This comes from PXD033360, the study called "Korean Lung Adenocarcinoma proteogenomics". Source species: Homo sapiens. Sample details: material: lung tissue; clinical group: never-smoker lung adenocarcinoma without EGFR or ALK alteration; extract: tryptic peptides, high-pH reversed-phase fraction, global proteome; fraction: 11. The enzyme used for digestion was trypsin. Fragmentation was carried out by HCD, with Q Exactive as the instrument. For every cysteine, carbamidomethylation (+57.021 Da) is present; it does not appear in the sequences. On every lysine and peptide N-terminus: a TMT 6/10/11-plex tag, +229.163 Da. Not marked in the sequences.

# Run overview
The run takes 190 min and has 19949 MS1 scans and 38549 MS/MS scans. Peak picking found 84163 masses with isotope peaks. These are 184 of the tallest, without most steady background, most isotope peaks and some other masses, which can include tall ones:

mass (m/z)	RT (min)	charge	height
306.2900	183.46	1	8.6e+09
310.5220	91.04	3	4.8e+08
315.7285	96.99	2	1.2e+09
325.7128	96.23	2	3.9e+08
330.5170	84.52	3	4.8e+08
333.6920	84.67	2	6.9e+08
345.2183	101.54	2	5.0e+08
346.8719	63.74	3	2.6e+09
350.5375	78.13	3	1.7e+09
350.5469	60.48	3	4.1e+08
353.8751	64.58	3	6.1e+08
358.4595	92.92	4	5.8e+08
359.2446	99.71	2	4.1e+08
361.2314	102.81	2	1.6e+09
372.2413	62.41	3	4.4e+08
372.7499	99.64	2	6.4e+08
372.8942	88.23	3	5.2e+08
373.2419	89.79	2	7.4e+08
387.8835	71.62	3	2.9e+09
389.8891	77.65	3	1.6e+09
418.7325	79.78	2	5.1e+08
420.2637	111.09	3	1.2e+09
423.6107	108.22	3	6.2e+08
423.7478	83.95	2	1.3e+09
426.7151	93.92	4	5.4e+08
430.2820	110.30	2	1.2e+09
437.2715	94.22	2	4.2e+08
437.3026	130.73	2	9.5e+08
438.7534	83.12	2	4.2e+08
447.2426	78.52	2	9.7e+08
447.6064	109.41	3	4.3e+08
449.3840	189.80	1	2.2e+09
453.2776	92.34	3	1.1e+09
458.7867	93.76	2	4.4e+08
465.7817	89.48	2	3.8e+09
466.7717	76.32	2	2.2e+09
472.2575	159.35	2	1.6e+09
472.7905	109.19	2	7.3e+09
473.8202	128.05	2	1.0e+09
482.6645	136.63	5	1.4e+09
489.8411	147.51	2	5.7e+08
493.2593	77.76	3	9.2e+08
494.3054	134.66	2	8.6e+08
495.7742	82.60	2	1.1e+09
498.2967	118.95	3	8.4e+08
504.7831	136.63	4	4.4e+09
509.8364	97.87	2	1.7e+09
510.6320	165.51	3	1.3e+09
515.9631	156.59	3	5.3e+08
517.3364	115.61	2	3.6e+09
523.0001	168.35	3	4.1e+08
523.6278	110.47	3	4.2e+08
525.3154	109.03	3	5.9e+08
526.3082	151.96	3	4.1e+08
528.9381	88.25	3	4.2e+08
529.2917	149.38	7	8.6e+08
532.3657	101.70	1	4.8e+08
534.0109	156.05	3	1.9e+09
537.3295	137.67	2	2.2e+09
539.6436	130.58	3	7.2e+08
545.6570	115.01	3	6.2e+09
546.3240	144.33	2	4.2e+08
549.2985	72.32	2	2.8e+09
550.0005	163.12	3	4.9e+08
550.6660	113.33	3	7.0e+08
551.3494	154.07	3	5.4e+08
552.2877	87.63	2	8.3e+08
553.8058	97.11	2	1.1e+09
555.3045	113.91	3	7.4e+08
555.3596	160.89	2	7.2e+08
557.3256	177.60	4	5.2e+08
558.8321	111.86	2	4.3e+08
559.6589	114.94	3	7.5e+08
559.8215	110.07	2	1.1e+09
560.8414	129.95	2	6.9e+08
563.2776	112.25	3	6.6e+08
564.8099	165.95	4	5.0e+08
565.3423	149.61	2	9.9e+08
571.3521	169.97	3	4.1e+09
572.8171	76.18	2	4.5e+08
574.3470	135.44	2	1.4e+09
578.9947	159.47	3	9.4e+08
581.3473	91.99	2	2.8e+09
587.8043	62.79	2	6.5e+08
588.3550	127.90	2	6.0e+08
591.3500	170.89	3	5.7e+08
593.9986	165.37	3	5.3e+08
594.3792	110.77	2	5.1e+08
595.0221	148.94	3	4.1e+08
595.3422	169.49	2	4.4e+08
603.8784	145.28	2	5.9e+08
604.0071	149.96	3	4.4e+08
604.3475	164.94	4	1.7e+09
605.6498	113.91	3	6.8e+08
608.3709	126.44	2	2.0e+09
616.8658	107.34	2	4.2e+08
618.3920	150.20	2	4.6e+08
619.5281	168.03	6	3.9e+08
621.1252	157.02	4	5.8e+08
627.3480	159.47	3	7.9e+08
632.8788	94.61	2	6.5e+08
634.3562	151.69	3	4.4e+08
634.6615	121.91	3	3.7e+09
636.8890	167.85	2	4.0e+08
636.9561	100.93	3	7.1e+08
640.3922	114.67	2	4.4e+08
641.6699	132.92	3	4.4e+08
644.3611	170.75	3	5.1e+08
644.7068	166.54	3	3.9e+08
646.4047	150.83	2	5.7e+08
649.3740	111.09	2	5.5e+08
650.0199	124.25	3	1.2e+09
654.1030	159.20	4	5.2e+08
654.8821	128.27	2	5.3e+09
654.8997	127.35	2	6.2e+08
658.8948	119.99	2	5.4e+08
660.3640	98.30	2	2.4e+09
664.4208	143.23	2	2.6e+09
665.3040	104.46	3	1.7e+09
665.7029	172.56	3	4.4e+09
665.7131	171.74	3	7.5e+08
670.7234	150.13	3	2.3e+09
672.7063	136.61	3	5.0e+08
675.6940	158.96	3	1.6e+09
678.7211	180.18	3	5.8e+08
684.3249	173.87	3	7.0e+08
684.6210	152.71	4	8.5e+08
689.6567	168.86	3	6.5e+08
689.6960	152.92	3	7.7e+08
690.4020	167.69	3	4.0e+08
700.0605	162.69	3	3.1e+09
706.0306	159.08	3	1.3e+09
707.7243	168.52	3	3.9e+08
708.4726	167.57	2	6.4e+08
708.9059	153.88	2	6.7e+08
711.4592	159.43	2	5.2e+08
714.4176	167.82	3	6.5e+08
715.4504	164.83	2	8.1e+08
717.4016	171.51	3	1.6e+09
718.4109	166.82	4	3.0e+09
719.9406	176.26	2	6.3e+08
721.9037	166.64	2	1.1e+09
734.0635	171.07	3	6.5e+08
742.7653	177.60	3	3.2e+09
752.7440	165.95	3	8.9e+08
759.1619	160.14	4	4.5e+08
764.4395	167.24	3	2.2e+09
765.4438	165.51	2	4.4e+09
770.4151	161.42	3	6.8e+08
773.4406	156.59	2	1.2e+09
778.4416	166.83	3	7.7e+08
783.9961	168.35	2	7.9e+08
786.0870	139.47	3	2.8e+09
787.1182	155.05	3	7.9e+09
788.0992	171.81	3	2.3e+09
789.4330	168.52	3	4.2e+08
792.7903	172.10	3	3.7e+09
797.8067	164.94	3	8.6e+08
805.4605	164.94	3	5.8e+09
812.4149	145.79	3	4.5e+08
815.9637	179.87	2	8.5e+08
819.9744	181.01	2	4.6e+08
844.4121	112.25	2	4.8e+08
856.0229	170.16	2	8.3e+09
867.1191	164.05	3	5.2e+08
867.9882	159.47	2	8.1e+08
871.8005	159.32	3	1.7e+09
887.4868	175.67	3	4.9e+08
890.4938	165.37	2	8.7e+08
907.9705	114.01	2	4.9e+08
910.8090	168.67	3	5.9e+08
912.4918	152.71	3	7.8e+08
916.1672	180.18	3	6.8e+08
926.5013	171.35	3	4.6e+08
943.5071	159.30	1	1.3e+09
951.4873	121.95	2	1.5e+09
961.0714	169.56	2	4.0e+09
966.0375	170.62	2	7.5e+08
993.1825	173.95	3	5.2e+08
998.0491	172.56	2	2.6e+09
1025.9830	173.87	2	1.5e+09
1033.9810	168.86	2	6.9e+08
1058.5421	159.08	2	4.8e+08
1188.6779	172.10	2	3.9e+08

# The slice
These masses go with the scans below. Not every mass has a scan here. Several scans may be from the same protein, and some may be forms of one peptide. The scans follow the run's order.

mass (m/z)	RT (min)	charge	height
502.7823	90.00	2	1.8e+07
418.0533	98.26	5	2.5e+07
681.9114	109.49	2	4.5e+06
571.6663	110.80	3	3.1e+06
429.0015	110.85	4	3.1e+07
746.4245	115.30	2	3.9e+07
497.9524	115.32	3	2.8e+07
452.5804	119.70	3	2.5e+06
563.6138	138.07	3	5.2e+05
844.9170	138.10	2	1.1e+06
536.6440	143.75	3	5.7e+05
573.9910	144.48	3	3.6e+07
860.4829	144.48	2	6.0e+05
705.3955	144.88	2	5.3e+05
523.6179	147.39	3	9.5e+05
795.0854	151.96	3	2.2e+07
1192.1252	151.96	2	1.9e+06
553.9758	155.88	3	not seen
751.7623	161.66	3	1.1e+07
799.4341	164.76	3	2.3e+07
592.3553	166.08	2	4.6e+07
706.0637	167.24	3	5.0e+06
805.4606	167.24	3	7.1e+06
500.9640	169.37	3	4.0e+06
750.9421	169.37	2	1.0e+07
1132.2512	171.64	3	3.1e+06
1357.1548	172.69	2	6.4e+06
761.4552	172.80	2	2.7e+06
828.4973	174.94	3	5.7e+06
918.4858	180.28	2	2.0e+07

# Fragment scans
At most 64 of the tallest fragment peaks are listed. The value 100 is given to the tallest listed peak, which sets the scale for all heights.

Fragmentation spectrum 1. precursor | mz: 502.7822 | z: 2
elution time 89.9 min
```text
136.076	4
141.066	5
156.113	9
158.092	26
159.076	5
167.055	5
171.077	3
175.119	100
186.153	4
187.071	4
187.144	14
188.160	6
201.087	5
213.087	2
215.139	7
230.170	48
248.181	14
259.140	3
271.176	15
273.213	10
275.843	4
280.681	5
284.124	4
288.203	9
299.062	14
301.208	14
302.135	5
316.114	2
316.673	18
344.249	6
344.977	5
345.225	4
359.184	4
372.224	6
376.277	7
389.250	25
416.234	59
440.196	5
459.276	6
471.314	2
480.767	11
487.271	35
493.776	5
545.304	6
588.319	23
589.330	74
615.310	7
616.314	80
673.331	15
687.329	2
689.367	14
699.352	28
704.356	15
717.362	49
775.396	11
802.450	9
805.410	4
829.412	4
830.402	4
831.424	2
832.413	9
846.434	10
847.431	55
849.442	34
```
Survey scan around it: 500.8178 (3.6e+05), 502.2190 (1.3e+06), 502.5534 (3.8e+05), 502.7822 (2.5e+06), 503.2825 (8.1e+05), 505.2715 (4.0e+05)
Peaks accounted for:
  158.092 y1-NH3
  159.076 int DA-CO
  175.119 y1
  187.071 int DA
  187.144 int TL-CO
  201.087 int AE
  215.139 int TL
  230.170 tag ion
  271.176 y2-NH3
  273.213 a1
  284.124 int AET-H2O
  288.203 y2
  301.208 b1
  302.135 int AET
  316.114 int DAE
  372.224 y3-NH3
  389.250 y3
  416.234 b2
  459.276 a3
  487.271 b3
  493.776 precursor-H2O++
  588.319 a4
  589.330 y5
  616.314 b4
  687.329 y6-NH3
  689.367 a5
  699.352 b5-H2O
  704.356 y6
  717.362 b5
Candidate: ADAETLR
Certainty: 99%

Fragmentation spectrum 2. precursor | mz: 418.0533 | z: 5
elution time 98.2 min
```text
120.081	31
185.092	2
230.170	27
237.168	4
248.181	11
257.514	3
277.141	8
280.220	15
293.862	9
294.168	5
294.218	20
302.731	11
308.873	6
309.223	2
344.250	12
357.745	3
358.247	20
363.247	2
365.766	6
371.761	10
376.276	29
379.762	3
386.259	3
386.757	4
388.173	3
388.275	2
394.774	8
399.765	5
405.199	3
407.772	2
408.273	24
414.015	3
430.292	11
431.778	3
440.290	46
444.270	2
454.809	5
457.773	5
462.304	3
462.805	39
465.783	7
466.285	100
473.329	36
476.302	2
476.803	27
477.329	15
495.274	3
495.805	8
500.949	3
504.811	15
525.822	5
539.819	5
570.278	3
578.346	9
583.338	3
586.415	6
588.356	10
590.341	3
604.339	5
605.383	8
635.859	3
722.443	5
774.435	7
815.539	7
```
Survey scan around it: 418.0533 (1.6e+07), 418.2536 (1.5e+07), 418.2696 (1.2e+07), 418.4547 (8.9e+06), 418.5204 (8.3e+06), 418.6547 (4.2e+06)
Peaks accounted for:
  120.081 Imm-F
  230.170 tag ion
  237.168 y2++
  293.862 y5+++
  294.168 int HR
  294.218 b1++
  358.247 b2++
  363.247 y4-NH3++
  371.761 y4++
  376.276 y1
  399.765 b3-H2O++
  431.778 y5-NH3++
  440.290 y5++
  457.773 b4-NH3++
  466.285 b4++
  473.329 y2
  495.805 y6-H2O++
  500.949 b8+++
  504.811 y6++
  539.819 b5++
  570.278 int FEHR
  578.346 y7++
  586.415 y3
  604.339 b6++
  635.859 y8++
Candidate: KQTDFEHRIPK
Certainty: 99%

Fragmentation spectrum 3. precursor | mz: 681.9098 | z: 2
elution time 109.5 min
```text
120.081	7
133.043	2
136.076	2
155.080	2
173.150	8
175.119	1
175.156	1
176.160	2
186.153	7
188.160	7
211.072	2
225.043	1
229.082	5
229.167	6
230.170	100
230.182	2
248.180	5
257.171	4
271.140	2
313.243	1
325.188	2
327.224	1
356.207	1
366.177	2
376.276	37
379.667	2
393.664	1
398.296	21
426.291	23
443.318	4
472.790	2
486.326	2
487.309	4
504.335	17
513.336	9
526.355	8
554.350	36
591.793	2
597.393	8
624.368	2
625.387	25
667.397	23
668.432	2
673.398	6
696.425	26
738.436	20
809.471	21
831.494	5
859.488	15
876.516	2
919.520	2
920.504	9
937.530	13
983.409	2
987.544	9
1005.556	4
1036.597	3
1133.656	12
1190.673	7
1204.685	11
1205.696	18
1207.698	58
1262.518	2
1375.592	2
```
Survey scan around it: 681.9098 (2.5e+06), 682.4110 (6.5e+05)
Peaks accounted for:
  136.076 Imm-Y
  230.170 tag ion
  271.140 int QAA
  327.224 b1
  376.276 y1
  398.296 a2
  426.291 b2
  486.326 y2-H2O
  487.309 y2-NH3
  504.335 y2
  526.355 a3
  554.350 b3
  597.393 a4
  625.387 b4
  667.397 y3
  668.432 a5
  673.398 precursor-NH3++
  696.425 b5
  738.436 y4
  809.471 y5
  831.494 a6
  859.488 b6
  920.504 y6-NH3
  937.530 y6
  987.544 b7
  1036.597 y7
Candidate: PVQAAYQK
Certainty: 99%

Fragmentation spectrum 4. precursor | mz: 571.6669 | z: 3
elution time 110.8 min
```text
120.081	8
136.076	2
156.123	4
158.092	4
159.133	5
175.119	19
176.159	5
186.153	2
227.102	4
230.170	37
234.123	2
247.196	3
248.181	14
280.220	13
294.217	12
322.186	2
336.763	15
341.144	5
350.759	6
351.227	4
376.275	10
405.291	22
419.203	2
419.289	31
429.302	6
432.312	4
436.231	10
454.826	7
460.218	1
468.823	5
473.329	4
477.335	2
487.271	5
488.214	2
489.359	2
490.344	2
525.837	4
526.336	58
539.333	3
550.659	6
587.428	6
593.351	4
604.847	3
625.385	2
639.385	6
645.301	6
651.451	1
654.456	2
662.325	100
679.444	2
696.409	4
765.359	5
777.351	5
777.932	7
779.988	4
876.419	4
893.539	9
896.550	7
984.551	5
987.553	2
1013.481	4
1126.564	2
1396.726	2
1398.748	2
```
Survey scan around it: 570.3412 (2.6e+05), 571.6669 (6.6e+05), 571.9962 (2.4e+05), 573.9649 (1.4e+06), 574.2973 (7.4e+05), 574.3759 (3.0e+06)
Peaks accounted for:
  120.081 Imm-F
  158.092 y1-NH3
  175.119 y1
  227.102 int PE
  230.170 tag ion
  294.217 b1++
  322.186 y2
  341.144 int PEN
  350.759 b2++
  419.203 y3-NH3
  419.289 b3++
  436.231 y3
  468.823 b4++
  488.214 int PENF
  526.336 b5++
  587.428 b1
  639.385 b7++
  645.301 y5-NH3
  662.325 y5
  696.409 b8++
  777.351 y6
  876.419 y7
  1013.481 y8
  1126.564 y9
Candidate: KLHVDPENFR
Certainty: 99%

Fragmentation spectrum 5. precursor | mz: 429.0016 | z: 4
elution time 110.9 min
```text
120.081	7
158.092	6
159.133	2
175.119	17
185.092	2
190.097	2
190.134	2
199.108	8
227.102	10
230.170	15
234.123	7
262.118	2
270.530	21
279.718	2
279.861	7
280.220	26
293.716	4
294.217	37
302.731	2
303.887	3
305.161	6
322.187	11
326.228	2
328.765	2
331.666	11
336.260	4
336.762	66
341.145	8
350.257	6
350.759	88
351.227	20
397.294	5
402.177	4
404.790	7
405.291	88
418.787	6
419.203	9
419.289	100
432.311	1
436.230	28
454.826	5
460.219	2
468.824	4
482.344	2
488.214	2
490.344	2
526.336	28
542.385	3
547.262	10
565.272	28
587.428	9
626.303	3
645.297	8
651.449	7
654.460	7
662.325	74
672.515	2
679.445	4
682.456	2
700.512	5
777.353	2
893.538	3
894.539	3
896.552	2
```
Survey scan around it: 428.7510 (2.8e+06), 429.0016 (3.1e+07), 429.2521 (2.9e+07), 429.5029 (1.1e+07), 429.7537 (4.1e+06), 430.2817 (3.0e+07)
Same neutral mass as scan 4, at another charge and at about the same time. Recurring here: that scan's b3++, b4++, b5++, y1, y2, y3, y5 and y6.
Peaks accounted for:
  120.081 Imm-F
  158.092 y1-NH3
  175.119 y1
  199.108 int PE-CO
  227.102 int PE
  230.170 tag ion
  234.123 int NF-CO
  262.118 int NF
  279.861 b3+++
  294.217 b1++
  305.161 y2-NH3
  322.187 y2
  331.666 y5++
  341.145 int PEN
  350.759 b2++
  351.227 b5+++
  419.203 y3-NH3
  419.289 b3++
  436.230 y3
  468.824 b4++
  488.214 int PENF
  526.336 b5++
  547.262 y4-H2O
  565.272 y4
  587.428 b1
  645.297 y5-NH3
  662.325 y5
  672.515 a2
  700.512 b2
  777.353 y6
Candidate: KLHVDPENFR
Certainty: 99%

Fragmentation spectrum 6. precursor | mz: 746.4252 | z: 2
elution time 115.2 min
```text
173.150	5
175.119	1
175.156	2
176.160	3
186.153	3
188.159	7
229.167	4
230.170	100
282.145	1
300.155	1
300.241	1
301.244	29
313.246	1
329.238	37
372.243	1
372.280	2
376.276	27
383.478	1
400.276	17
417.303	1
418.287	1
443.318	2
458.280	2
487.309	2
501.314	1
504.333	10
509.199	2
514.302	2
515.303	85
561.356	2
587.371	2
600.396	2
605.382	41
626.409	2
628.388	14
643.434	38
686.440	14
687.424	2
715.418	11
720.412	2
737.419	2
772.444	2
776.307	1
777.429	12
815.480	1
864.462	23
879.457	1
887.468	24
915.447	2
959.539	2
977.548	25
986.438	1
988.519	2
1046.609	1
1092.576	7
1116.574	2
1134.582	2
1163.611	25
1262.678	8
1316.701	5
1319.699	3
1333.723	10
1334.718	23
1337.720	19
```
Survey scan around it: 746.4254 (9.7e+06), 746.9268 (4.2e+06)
Peaks accounted for:
  230.170 tag ion
  300.155 int ADI
  301.244 a1
  329.238 b1
  372.280 a2
  376.276 y1
  400.276 b2
  487.309 a3
  504.333 y2
  515.303 b3
  587.371 y3-H2O
  600.396 a4
  605.382 y3
  628.388 b4
  687.424 a5
  715.418 b5
  720.412 y4
  737.419 precursor-H2O++
  772.444 b6
  777.429 y5
  864.462 y6
  887.468 b7
  959.539 y7-H2O
  977.548 y7
  988.519 b8
  1092.576 y8
  1116.574 b9
  1163.611 y9
Candidate: VADISGDTQK
Certainty: 99%

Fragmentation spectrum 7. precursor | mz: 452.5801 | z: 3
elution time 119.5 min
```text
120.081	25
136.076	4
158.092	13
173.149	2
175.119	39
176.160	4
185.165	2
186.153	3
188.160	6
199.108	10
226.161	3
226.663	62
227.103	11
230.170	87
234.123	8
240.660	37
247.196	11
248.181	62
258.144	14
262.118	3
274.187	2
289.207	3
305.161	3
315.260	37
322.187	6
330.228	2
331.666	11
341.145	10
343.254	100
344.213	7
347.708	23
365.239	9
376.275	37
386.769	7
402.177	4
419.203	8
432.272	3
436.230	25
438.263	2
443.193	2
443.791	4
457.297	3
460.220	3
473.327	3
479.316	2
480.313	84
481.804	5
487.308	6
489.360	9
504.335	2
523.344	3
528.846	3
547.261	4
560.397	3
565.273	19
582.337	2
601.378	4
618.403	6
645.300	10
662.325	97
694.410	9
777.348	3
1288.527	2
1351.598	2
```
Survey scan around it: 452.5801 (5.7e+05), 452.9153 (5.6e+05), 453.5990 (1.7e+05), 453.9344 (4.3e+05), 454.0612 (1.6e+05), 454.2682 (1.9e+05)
Compared with scan 5, this peptide measures about 357.26 Da lighter. The peaks in common include scan 5's y1, y2, y3, y4, y5, y5++ and y6. Moved by the same mass, divided by the ion's charge: scan 5's b2 to 343.254 (b1 here), b3++ to 240.660 (b2++ here), b5++ to 347.708 (b4++ here).
Peaks accounted for:
  120.081 Imm-F
  158.092 y1-NH3
  175.119 y1
  199.108 int PE-CO
  227.103 int PE
  230.170 tag ion
  234.123 int NF-CO
  240.660 b2++
  262.118 int NF
  305.161 y2-NH3
  315.260 a1
  322.187 y2
  331.666 y5++
  341.145 int PEN
  343.254 b1
  347.708 b4++
  419.203 y3-NH3
  436.230 y3
  480.313 b2
  547.261 y4-H2O
  565.273 y4
  645.300 y5-NH3
  662.325 y5
  694.410 b4
  777.348 y6
Candidate: LHVDPENFR
Certainty: 99%

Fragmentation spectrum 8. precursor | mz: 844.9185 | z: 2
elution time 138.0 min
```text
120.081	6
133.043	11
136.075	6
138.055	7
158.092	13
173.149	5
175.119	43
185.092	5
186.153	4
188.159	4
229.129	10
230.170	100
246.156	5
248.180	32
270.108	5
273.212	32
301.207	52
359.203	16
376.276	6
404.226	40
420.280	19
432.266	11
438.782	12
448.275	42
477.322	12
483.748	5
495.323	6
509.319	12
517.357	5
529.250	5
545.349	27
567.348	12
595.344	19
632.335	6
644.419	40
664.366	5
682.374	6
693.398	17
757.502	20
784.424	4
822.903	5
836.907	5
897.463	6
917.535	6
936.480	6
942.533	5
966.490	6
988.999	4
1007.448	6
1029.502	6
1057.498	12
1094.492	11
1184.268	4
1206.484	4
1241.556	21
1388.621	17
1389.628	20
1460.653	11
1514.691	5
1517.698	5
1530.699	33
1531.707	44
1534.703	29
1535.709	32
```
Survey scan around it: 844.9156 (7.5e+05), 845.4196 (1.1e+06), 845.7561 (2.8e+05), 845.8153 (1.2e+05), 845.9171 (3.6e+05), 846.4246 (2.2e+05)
Peaks accounted for:
  120.081 Imm-F
  133.043 Imm-C(cam)
  158.092 y1-NH3
  175.119 y1
  229.129 y2-NH3
  230.170 tag ion
  246.156 y2
  273.212 a1
  301.207 b1
  404.226 y4
  420.280 a2
  448.275 b2
  567.348 a3
  595.344 b3
  632.335 y6
  664.366 b4-H2O
  682.374 b4
  897.463 b6
  1007.448 y9
  1029.502 a7
  1057.498 b7
  1094.492 y10
  1241.556 y11
  1388.621 y12
  1389.628 y12 isotope
Candidate: AFFSTNCVEGTAR
Certainty: 99%

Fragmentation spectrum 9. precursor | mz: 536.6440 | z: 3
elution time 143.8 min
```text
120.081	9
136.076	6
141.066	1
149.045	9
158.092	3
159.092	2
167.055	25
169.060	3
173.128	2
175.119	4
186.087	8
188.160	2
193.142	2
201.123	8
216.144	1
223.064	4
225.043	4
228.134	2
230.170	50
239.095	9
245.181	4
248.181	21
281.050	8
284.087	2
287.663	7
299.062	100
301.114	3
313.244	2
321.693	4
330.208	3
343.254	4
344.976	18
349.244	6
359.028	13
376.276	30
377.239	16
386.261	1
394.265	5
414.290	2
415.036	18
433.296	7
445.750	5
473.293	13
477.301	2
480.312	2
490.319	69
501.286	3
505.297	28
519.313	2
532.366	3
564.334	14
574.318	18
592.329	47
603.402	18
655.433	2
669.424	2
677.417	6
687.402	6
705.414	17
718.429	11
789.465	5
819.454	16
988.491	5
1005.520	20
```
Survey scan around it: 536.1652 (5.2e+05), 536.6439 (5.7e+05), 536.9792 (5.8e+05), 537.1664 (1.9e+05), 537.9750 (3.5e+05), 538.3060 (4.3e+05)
Peaks accounted for:
  120.081 Imm-F
  158.092 int NA-CO
  173.128 int SL-CO
  186.087 int NA
  201.123 int SL
  228.134 int LN
  230.170 tag ion
  301.114 int NAD
  349.244 a1
  376.276 y1
  377.239 b1
  473.293 y2-NH3
  477.301 a2
  490.319 y2
  505.297 b2
  564.334 a3
  574.318 b3-H2O
  592.329 b3
  603.402 y3
  677.417 a4
  687.402 b4-H2O
  705.414 b4
  718.429 y4
  789.465 y5
  819.454 b5
  988.491 b7-NH3
  1005.520 b7
Candidate: FQSLNADINK
Certainty: 99%

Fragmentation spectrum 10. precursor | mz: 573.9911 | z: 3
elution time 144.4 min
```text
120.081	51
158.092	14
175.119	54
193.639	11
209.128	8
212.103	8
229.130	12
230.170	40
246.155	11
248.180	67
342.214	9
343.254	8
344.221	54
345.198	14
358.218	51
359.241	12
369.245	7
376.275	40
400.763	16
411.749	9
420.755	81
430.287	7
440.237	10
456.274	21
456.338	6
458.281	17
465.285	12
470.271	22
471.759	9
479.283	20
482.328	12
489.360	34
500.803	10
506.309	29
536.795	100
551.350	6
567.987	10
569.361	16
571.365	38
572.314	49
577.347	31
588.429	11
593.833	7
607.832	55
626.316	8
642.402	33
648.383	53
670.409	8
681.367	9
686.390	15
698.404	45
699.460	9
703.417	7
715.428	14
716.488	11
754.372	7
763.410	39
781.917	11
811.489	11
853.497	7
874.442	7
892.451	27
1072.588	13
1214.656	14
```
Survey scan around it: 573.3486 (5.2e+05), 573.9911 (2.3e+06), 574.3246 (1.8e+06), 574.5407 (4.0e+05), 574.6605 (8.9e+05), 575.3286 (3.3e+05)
Peaks accounted for:
  120.081 Imm-F
  158.092 y1-NH3
  175.119 y1
  193.639 b1++
  229.130 y2-NH3
  230.170 tag ion
  246.155 y2
  342.214 y3-NH3
  358.218 b4++
  359.241 y3
  479.283 b6++
  482.328 b2-NH3
  506.309 y4
  536.795 b7++
  567.987 precursor-H2O+++
  569.361 b3-NH3
  572.314 b8++
  577.347 y5
  607.832 b9++
  648.383 y6
  681.367 b10++
  698.404 b4-NH3
  715.428 b4
  763.410 y7
  811.489 b5-NH3
  874.442 y8-H2O
  892.451 y8
  1072.588 b7
  1214.656 b9
Candidate: RISEIEDAAFLAR
Certainty: 99%

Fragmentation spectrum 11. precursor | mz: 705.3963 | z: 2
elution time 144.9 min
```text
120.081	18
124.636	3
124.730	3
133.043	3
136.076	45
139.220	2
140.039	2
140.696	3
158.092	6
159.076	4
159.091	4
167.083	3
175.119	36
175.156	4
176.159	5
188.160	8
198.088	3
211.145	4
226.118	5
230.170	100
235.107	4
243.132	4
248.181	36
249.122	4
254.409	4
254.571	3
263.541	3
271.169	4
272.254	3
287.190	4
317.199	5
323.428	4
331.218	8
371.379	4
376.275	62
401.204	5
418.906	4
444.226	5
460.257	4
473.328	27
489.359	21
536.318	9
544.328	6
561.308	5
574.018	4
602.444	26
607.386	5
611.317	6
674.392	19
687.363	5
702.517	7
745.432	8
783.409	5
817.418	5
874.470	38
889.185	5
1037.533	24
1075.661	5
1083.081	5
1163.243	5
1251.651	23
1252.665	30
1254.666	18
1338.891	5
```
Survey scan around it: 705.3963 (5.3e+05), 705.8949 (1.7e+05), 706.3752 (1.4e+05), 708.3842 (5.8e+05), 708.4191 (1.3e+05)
Peaks accounted for:
  136.076 Imm-Y
  158.092 y1-NH3
  175.119 y1
  230.170 tag ion
  331.218 b1
  460.257 b2
  536.318 y4
  561.308 b3
  674.392 b4
  745.432 b5
  874.470 b6
  1037.533 b7
Candidate: TETLAEYVVR
Certainty: 99%

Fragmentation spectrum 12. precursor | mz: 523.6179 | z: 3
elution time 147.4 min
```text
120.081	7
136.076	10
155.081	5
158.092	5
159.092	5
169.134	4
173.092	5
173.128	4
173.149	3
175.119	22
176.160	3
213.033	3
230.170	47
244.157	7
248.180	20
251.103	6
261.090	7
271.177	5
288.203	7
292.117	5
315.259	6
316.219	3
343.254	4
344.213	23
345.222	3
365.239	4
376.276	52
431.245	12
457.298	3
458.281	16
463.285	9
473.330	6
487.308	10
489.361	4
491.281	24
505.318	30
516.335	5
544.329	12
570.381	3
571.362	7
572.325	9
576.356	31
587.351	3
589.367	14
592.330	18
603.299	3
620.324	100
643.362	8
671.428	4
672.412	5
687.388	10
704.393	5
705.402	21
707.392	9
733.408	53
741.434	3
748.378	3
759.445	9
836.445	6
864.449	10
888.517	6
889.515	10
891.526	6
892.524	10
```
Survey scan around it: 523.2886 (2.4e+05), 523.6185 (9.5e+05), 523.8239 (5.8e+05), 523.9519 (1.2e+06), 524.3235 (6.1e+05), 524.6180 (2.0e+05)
Peaks accounted for:
  120.081 Imm-F
  230.170 tag ion
  244.157 y2-H2O++
  261.090 int ME
  316.219 a1
  344.213 b1
  376.276 y1
  463.285 a2
  487.308 y2-H2O
  491.281 b2
  505.318 y2
  576.356 y3
  592.330 a3
  603.299 b3-NH3
  620.324 b3
  687.388 y4-H2O
  705.402 y4
  733.408 b4
  836.445 y5
  864.449 b5
Candidate: NFELMEAEK
Certainty: 99%
Looks chimeric with: IDLTSLR, charge 2, m/z 523.82; its peaks: y1 175.119, y2 288.203, b2 458.281, b3 571.362, y5 589.367, b4 672.412, y6 704.393, b5 759.445

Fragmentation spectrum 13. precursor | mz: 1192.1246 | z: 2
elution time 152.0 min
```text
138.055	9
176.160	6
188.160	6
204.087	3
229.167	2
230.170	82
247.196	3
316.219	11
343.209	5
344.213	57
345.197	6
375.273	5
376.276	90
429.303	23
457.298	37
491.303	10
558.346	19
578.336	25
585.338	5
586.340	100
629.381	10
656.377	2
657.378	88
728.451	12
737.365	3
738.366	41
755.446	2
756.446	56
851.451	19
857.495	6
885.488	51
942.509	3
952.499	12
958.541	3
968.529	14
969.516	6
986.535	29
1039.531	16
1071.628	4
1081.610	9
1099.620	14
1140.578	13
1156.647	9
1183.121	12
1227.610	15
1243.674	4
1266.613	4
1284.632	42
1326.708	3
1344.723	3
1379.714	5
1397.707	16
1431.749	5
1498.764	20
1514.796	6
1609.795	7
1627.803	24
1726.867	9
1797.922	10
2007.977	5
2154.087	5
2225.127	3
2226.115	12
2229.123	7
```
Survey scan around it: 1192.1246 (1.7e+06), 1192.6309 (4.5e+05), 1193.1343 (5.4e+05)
Peaks accounted for:
  230.170 tag ion
  316.219 a1
  344.213 b1
  376.276 y1
  429.303 a2
  457.298 b2
  491.303 y2
  558.346 a3
  578.336 y3
  586.340 b3
  629.381 a4
  657.378 b4
  728.451 a5
  738.366 y4
  756.446 b5
  851.451 y5
  857.495 a6
  885.488 b6
  952.499 y6
  958.541 a7
  968.529 b7-H2O
  969.516 b7-NH3
  986.535 b7
  1039.531 y7
  1071.628 a8
  1081.610 b8-H2O
  1099.620 b8
  1140.578 y8
  1156.647 b9
  1183.121 precursor-H2O++
  1227.610 y9
  1243.674 b10
  1266.613 y10-H2O
  1284.632 y10
  1326.708 b11-H2O
  1344.723 b11
  1379.714 y11-H2O
  1397.707 y11
  1431.749 b12
  1498.764 y12
  1514.796 b13-H2O
  1609.795 y13-H2O
  1627.803 y13
  1726.867 y14
  1797.922 y15
  2007.977 b17
Candidate: NLEAVETLGSTSTICSDK
Certainty: 99%

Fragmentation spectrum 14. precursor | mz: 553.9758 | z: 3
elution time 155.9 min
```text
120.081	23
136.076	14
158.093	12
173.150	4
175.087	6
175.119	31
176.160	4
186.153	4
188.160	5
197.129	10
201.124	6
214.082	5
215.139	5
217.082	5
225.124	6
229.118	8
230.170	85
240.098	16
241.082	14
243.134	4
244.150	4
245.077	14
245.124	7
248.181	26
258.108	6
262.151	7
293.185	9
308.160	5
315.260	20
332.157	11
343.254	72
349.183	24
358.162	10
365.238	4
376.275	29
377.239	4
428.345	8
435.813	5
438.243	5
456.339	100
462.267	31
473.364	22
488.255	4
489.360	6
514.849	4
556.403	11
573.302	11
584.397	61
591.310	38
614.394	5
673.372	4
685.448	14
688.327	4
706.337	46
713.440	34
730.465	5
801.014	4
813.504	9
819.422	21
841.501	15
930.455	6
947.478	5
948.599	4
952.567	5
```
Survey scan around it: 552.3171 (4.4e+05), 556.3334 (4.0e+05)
Peaks accounted for:
  158.093 y1-NH3
  175.119 y1
  201.124 int IS
  215.139 int EI-CO
  217.082 int DE-CO
  225.124 int EI-H2O
  229.118 int LD
  230.170 tag ion
  240.098 int QE-H2O
  243.134 int EI
  245.077 int DE
  245.124 y2-NH3
  258.108 int QE
  262.151 y2
  315.260 a1
  332.157 y3-NH3
  343.254 b1
  349.183 y3
  358.162 int LDE
  428.345 a2
  456.339 b2
  462.267 y4
  556.403 a3
  573.302 y5-H2O
  584.397 b3
  591.310 y5
  685.448 a4
  688.327 y6-H2O
  706.337 y6
  713.440 b4
  813.504 a5
  819.422 y7
  841.501 b5
  930.455 y8-NH3
  947.478 y8
Candidate: LLQEQLDEISSR
Certainty: 99%

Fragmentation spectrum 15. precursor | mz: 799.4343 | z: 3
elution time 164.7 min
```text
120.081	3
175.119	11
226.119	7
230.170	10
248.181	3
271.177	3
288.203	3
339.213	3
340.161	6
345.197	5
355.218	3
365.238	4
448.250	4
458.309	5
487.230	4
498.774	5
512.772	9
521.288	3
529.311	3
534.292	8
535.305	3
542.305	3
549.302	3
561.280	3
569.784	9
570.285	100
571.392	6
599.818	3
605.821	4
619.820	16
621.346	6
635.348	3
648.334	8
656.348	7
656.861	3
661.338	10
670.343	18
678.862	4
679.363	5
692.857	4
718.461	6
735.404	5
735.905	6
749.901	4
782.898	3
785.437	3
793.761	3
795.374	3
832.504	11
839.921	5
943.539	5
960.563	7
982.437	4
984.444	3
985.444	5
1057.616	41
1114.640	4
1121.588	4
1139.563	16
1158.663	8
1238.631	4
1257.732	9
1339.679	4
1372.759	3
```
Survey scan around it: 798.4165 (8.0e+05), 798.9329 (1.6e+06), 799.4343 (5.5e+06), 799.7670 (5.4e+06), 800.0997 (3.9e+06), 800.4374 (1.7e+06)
Peaks accounted for:
  120.081 Imm-F
  175.119 y1
  230.170 tag ion
  345.197 b1
  448.250 a2
  529.311 y9++
  793.761 precursor-NH3+++
  1057.616 y9
  1139.563 b8
  1158.663 y10
  1238.631 b9
  1257.732 y11
  1339.679 b10
Candidate: N(+0.98)MNSTLTFVTLSGELRARR
Certainty: 50%
Other candidates: none of these - 50%

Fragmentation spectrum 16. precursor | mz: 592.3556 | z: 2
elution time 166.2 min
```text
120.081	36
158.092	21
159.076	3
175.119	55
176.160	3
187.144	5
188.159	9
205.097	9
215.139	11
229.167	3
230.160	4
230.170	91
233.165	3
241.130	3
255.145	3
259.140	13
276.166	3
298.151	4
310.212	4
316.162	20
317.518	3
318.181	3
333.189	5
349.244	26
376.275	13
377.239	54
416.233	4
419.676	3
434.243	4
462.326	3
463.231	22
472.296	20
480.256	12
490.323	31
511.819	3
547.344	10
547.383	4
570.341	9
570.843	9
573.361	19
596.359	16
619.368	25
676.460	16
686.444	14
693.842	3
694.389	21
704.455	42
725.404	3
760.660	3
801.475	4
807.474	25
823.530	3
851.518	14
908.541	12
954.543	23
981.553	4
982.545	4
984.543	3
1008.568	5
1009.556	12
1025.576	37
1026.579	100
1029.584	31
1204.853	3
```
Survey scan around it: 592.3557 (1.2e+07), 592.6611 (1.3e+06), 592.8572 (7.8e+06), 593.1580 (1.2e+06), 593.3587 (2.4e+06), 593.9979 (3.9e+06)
Peaks accounted for:
  120.081 Imm-F
  158.092 y1-NH3
  159.076 int GT
  175.119 y1
  187.144 int IT-CO
  205.097 int FG
  215.139 int IT
  230.170 tag ion
  259.140 y2-NH3
  276.166 y2
  316.162 y3-NH3
  318.181 int IFG
  333.189 y3
  349.244 a1
  377.239 b1
  462.326 a2
  463.231 y4-NH3
  480.256 y4
  490.323 b2
  573.361 b3-H2O
  676.460 a4
  686.444 b4-H2O
  694.389 y6
  704.455 b4
  807.474 y7
  823.530 a5
  851.518 b5
  908.541 b6
Candidate: FITIFGTR
Certainty: 99%

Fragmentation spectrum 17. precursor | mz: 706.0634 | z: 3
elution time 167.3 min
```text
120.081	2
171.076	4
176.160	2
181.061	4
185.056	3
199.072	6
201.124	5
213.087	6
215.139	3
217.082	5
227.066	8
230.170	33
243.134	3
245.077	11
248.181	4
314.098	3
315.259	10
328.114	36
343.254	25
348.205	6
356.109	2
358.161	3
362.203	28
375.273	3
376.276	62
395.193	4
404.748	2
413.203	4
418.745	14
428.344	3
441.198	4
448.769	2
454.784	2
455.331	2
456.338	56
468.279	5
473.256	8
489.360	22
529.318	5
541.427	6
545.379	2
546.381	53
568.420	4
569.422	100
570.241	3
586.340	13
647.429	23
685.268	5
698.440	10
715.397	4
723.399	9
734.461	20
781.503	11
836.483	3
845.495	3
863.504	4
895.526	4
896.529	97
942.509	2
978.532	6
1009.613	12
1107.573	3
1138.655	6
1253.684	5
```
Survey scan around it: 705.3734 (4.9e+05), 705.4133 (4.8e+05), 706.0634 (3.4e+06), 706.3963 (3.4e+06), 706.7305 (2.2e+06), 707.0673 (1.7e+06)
Peaks accounted for:
  199.072 int ES-H2O
  213.087 int PD
  215.139 int IE-CO
  217.082 int ES
  227.066 int ED-H2O
  230.170 tag ion
  243.134 int IE
  245.077 int ED
  315.259 a1
  328.114 int PDD
  343.254 b1
  358.161 int DIE
  376.276 y1
  428.344 a2
  441.198 int LPDD
  456.338 b2
  489.360 y2
  541.427 a3
  546.381 y3
  569.422 b3
  570.241 int PDDIE
  647.429 y4
  685.268 int PDDIED
  734.461 y5
  781.503 b5
  845.495 y6-H2O
  863.504 y6
  896.529 b6
  978.532 y7
  1009.613 b7
  1107.573 y8
  1138.655 b8
  1253.684 b9
Candidate: ILLPDDIEDESTGLK
Certainty: 99%

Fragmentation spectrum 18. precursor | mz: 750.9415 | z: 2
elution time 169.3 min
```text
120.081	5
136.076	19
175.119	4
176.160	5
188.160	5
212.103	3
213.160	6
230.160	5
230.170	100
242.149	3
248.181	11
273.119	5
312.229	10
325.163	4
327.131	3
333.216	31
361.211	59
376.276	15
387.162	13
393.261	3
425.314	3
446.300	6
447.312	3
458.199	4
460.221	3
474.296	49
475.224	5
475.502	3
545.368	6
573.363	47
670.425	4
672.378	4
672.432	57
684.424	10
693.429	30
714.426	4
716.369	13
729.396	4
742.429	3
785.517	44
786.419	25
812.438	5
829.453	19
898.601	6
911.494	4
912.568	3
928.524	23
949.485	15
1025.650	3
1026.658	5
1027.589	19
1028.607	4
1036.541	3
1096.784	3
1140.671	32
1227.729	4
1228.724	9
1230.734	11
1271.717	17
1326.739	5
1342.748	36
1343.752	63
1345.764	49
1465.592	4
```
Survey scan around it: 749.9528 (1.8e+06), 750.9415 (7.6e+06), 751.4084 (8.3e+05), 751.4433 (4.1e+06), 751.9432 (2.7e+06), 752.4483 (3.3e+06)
Peaks accounted for:
  213.160 int LV
  230.170 tag ion
  242.149 int LQ
  273.119 y2-NH3
  312.229 int LVV
  333.216 a1
  361.211 b1
  387.162 y3-NH3
  425.314 int LVVL
  446.300 a2
  458.199 y4-NH3
  474.296 b2
  475.224 y4
  545.368 a3
  573.363 b3
  672.432 b4
  684.424 b10++
  716.369 y6
  742.429 precursor-NH3++
  785.517 b5
  829.453 y7
  898.601 b6
  911.494 y8-NH3
  928.524 y8
  1026.658 b7
  1027.589 y9
  1140.671 y10
Candidate: MLVVLLQANRD
Certainty: 99%

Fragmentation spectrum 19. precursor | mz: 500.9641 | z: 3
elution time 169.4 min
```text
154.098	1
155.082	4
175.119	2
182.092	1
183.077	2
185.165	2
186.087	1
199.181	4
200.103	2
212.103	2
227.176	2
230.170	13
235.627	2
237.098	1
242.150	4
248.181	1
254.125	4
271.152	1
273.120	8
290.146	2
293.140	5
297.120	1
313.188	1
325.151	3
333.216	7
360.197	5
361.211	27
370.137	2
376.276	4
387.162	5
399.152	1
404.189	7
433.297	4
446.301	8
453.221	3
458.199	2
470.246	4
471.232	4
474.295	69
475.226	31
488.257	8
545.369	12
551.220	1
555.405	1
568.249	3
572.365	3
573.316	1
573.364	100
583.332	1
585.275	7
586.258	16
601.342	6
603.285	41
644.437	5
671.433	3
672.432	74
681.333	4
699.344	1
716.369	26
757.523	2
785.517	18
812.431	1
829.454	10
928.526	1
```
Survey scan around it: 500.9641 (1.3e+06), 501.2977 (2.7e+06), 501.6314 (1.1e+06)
The same neutral mass as scan 18, in a different charge state and at about the same time. The peaks in common include that scan's b2, b3, b4, b5, y4, y6, y7 and y8.
Peaks accounted for:
  186.087 int AN
  199.181 int LL-CO
  200.103 int QA
  227.176 int LL
  230.170 tag ion
  242.150 int LQ
  271.152 int NR
  273.120 y2-NH3
  290.146 y2
  293.140 y5-H2O++
  313.188 int LQA
  333.216 a1
  361.211 b1
  387.162 y3-NH3
  404.189 y3
  446.301 a2
  458.199 y4-NH3
  470.246 int QANR
  474.295 b2
  475.226 y4
  545.369 a3
  573.364 b3
  585.275 y5-H2O
  586.258 y5-NH3
  603.285 y5
  644.437 a4
  672.432 b4
  699.344 y6-NH3
  716.369 y6
  757.523 a5
  785.517 b5
  812.431 y7-NH3
  829.454 y7
  928.526 y8
Candidate: MLVVLLQANRD
Certainty: 99%

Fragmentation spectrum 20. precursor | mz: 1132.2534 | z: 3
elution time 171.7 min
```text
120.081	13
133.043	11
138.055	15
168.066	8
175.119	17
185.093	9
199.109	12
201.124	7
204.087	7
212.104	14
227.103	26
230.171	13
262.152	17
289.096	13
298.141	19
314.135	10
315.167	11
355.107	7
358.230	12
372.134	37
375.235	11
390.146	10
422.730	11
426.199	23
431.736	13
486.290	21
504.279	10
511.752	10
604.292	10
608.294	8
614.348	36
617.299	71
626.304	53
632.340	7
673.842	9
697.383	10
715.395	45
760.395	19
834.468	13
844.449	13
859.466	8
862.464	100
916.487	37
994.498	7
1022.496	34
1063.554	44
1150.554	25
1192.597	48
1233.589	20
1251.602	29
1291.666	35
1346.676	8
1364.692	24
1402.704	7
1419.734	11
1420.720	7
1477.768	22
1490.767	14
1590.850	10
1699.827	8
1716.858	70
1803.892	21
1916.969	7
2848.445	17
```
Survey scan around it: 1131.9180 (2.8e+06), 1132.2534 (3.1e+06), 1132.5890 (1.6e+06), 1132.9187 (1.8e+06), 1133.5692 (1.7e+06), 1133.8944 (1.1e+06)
Peaks accounted for:
  120.081 Imm-F
  133.043 Imm-C(cam)
  175.119 y1
  185.093 int SP
  199.109 int PE-CO
  201.124 int LS
  227.103 int PE
  230.171 tag ion
  262.152 y2
  289.096 int CQ
  298.141 int PEA
  314.135 int SPE
  358.230 b1
  372.134 int CQT-H2O
  375.235 y3
  390.146 int CQT
  426.199 int PEAQ
  486.290 b2
  504.279 y4
  614.348 b3
  632.340 y5
  697.383 b4-H2O
  715.395 b4
  760.395 y6
  834.468 a5
  844.449 b5-H2O
  859.466 y7
  862.464 b5
  916.487 y8
  994.498 a6
  1022.496 b6
  1063.554 y9
  1150.554 b7
  1192.597 y10
  1233.589 b8-H2O
  1251.602 b8
  1291.666 y11
  1346.676 b9-H2O
  1364.692 b9
  1402.704 y12-NH3
  1419.734 y12
  1477.768 b10
  1490.767 y13
  1590.850 b11
  1699.827 y15-NH3
  1716.858 y15
  1803.892 y16
  1916.969 y17
Candidate: QQQTFCQTLLLSPEAQVEFGVQQEISR at M+1
Certainty: 99%

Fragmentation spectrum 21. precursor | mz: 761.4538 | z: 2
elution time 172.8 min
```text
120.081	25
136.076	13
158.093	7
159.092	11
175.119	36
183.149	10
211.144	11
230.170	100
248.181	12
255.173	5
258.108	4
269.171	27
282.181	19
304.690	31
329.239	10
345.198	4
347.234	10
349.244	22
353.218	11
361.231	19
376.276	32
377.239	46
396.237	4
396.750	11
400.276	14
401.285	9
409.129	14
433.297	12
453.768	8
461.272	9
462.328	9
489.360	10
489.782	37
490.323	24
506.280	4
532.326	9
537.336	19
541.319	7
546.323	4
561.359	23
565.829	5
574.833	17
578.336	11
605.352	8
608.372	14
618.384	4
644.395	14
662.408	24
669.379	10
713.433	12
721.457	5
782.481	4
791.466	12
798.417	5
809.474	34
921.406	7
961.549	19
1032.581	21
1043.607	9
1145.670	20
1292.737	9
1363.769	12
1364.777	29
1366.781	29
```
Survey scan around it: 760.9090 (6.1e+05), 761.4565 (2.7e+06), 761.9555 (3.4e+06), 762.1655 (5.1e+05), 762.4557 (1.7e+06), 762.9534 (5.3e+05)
Peaks accounted for:
  120.081 Imm-F
  158.093 y1-NH3
  175.119 y1
  230.170 tag ion
  282.181 int PLA
  349.244 a1
  353.218 int PLAA
  377.239 b1
  462.328 a2
  490.323 b2
  561.359 b3
  644.395 b4-H2O
  662.408 b4
  713.433 y7
  791.466 b5-H2O
  809.474 b5
  961.549 y9
  1032.581 y10
  1145.670 y11
Candidate: FLATFPLAAVSR
Certainty: 99%

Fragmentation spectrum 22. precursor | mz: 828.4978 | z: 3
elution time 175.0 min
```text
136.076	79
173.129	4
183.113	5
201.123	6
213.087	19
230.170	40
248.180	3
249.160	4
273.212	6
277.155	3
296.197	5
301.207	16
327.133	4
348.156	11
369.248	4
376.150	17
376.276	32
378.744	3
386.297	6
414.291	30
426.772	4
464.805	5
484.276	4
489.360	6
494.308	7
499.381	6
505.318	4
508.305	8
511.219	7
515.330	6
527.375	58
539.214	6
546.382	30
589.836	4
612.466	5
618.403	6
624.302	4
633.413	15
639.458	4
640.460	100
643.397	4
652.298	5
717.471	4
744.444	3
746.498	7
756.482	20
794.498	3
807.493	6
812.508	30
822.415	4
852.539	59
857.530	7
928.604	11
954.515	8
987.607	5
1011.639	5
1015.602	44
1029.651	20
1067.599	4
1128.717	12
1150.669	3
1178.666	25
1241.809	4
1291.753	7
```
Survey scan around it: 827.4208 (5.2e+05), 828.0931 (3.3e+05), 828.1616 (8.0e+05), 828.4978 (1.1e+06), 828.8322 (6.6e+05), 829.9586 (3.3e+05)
Peaks accounted for:
  136.076 Imm-Y
  173.129 int VT-CO
  183.113 int VT-H2O
  201.123 int VT
  213.087 int PD
  230.170 tag ion
  249.160 int YL-CO
  273.212 a1
  277.155 int YL
  301.207 b1
  327.133 int YY
  376.150 int PDY
  376.276 y1
  386.297 a2
  414.291 b2
  489.360 y2
  499.381 a3
  527.375 b3
  539.214 int PDYY
  546.382 y3
  612.466 a4
  633.413 y4
  640.460 b4
  652.298 int PDYYL
  746.498 y5
  852.539 b6
  928.604 y7-CH4SO
  987.607 a7
  1015.602 b7
  1029.651 y8-CH4SO
  1128.717 y9-CH4SO
  1150.669 a8
  1178.666 b8
  1241.809 y10-CH4SO
  1291.753 b9
Candidate: ALLLPDYYLVTVM(+15.99)LSGIK
Certainty: 90%

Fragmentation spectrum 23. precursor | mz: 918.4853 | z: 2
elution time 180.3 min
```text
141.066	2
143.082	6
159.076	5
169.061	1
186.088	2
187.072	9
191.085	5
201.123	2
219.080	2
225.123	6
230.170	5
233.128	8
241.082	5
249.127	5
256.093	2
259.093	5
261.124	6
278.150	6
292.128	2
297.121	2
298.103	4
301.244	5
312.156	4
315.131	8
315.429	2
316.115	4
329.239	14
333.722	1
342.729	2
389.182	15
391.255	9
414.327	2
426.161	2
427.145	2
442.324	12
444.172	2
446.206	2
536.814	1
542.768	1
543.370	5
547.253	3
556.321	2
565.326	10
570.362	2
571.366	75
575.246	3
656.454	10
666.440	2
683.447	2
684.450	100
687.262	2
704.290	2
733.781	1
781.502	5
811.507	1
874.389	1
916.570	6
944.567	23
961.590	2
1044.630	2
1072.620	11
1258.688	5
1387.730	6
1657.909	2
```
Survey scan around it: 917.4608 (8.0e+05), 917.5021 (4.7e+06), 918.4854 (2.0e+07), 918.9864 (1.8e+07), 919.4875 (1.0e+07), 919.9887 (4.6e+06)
Peaks accounted for:
  159.076 int GE-CO
  169.061 int GE-H2O
  186.088 int QG
  187.072 int GE
  191.085 int SM-CO
  201.123 int LS
  219.080 int SM
  230.170 tag ion
  233.128 int PY-CO
  241.082 int EE-H2O
  249.127 y2
  259.093 int EE
  261.124 int PY
  292.128 int YQ
  297.121 int QGE-H2O
  298.103 int GEE-H2O
  301.244 a1
  315.131 int QGE
  316.115 int GEE
  329.239 b1
  389.182 int PYQ
  414.327 a2
  442.324 b2
  444.172 int QGEE
  446.206 int PYQG
  543.370 a3
  571.366 b3
  575.246 int PYQGE
  656.454 a4
  666.440 b4-H2O
  684.450 b4
  704.290 int PYQGEE
  781.502 b5
  916.570 a6
  944.567 b6
  1044.630 a7
  1072.620 b7
  1258.688 b9
  1387.730 b10
Candidate: VLELPYQGEELSMV
Certainty: 99%

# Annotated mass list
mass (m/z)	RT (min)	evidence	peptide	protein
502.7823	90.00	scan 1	ADAETLR	ANXA5
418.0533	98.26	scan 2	KQTDFEHRIPK	PFKP
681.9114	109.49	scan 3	PVQAAYQK	HBB (or a close relative)
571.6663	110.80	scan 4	KLHVDPENFR	HBB (or a close relative)
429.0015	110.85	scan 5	KLHVDPENFR	HBB (or a close relative)
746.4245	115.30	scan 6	VADISGDTQK	SND1
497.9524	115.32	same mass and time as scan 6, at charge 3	VADISGDTQK	SND1
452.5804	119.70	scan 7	LHVDPENFR	HBB (or a close relative)
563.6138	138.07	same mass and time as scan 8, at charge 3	AFFSTNCVEGTAR	ATP1A1
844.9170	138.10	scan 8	AFFSTNCVEGTAR	ATP1A1
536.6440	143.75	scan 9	FQSLNADINK	SERPINB1
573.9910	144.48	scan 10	RISEIEDAAFLAR	ERLIN1
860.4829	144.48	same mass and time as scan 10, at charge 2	RISEIEDAAFLAR	ERLIN1
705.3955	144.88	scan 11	TETLAEYVVR	PTPRU
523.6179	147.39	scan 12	NFELMEAEK	ERLIN1
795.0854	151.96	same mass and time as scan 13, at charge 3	NLEAVETLGSTSTICSDK	ATP1A1 (or a close relative)
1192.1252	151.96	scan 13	NLEAVETLGSTSTICSDK	ATP1A1 (or a close relative)
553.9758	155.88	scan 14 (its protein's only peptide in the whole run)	LLQEQLDEISSR	ZFYVE26 (rests on one peptide)
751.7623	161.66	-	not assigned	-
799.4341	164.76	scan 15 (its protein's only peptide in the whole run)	N(+0.98)MNSTLTFVTLSGELRARR (only a guess)	PBLD, if the peptide is right (rests on one peptide)
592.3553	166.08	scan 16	FITIFGTR	ANXA5
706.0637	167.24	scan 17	ILLPDDIEDESTGLK	SERPINB1
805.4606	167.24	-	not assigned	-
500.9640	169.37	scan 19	MLVVLLQANRD	ANXA5
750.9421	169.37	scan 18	MLVVLLQANRD	ANXA5
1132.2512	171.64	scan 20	QQQTFCQTLLLSPEAQVEFGVQQEISR at M+1	MYO5B
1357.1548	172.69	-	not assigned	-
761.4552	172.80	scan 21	FLATFPLAAVSR	PTPRU
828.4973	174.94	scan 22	ALLLPDYYLVTVM(+15.99)LSGIK	SND1
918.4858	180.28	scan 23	VLELPYQGEELSMV	SERPINB1

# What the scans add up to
- Scans 1, 16, 18 and 19: 3 peptides of Annexin A5 (ANXA5, P08758). These scans cover residues 19-25, 152-162 and 194-201 of its 320 residues.
- Scans 3, 4, 5 and 7: 3 peptides of Hemoglobin subunit beta (HBB, P68871). These scans cover residues 96-105 and 126-133 of its 147 residues. 2 of the peptides could also come from a close relative.
- Scans 6 and 22: 2 peptides of Staphylococcal nuclease domain-containing protein 1 (SND1, Q7KZF4). These scans cover residues 210-227 and 504-513 of its 910 residues.
- Scans 8 and 13: 2 peptides of Sodium/potassium-transporting ATPase subunit alpha-1 (ATP1A1, P05023). These scans cover residues 243-255 and 360-377 of its 1023 residues. 1 of the peptides could also come from a close relative.
- Scans 9, 17 and 23: 3 peptides of Leukocyte elastase inhibitor (SERPINB1, P30740). These scans cover residues 70-79 and 216-244 of its 379 residues.
- Scans 10 and 12: 2 peptides of Erlin-1 (ERLIN1, O75477). These scans cover residues 184-192 and 243-255 of its 348 residues.
- Scans 11 and 21: 2 peptides of Receptor-type tyrosine-protein phosphatase U (PTPRU, Q92729). These scans cover residues 245-256 and 1019-1028 of its 1446 residues.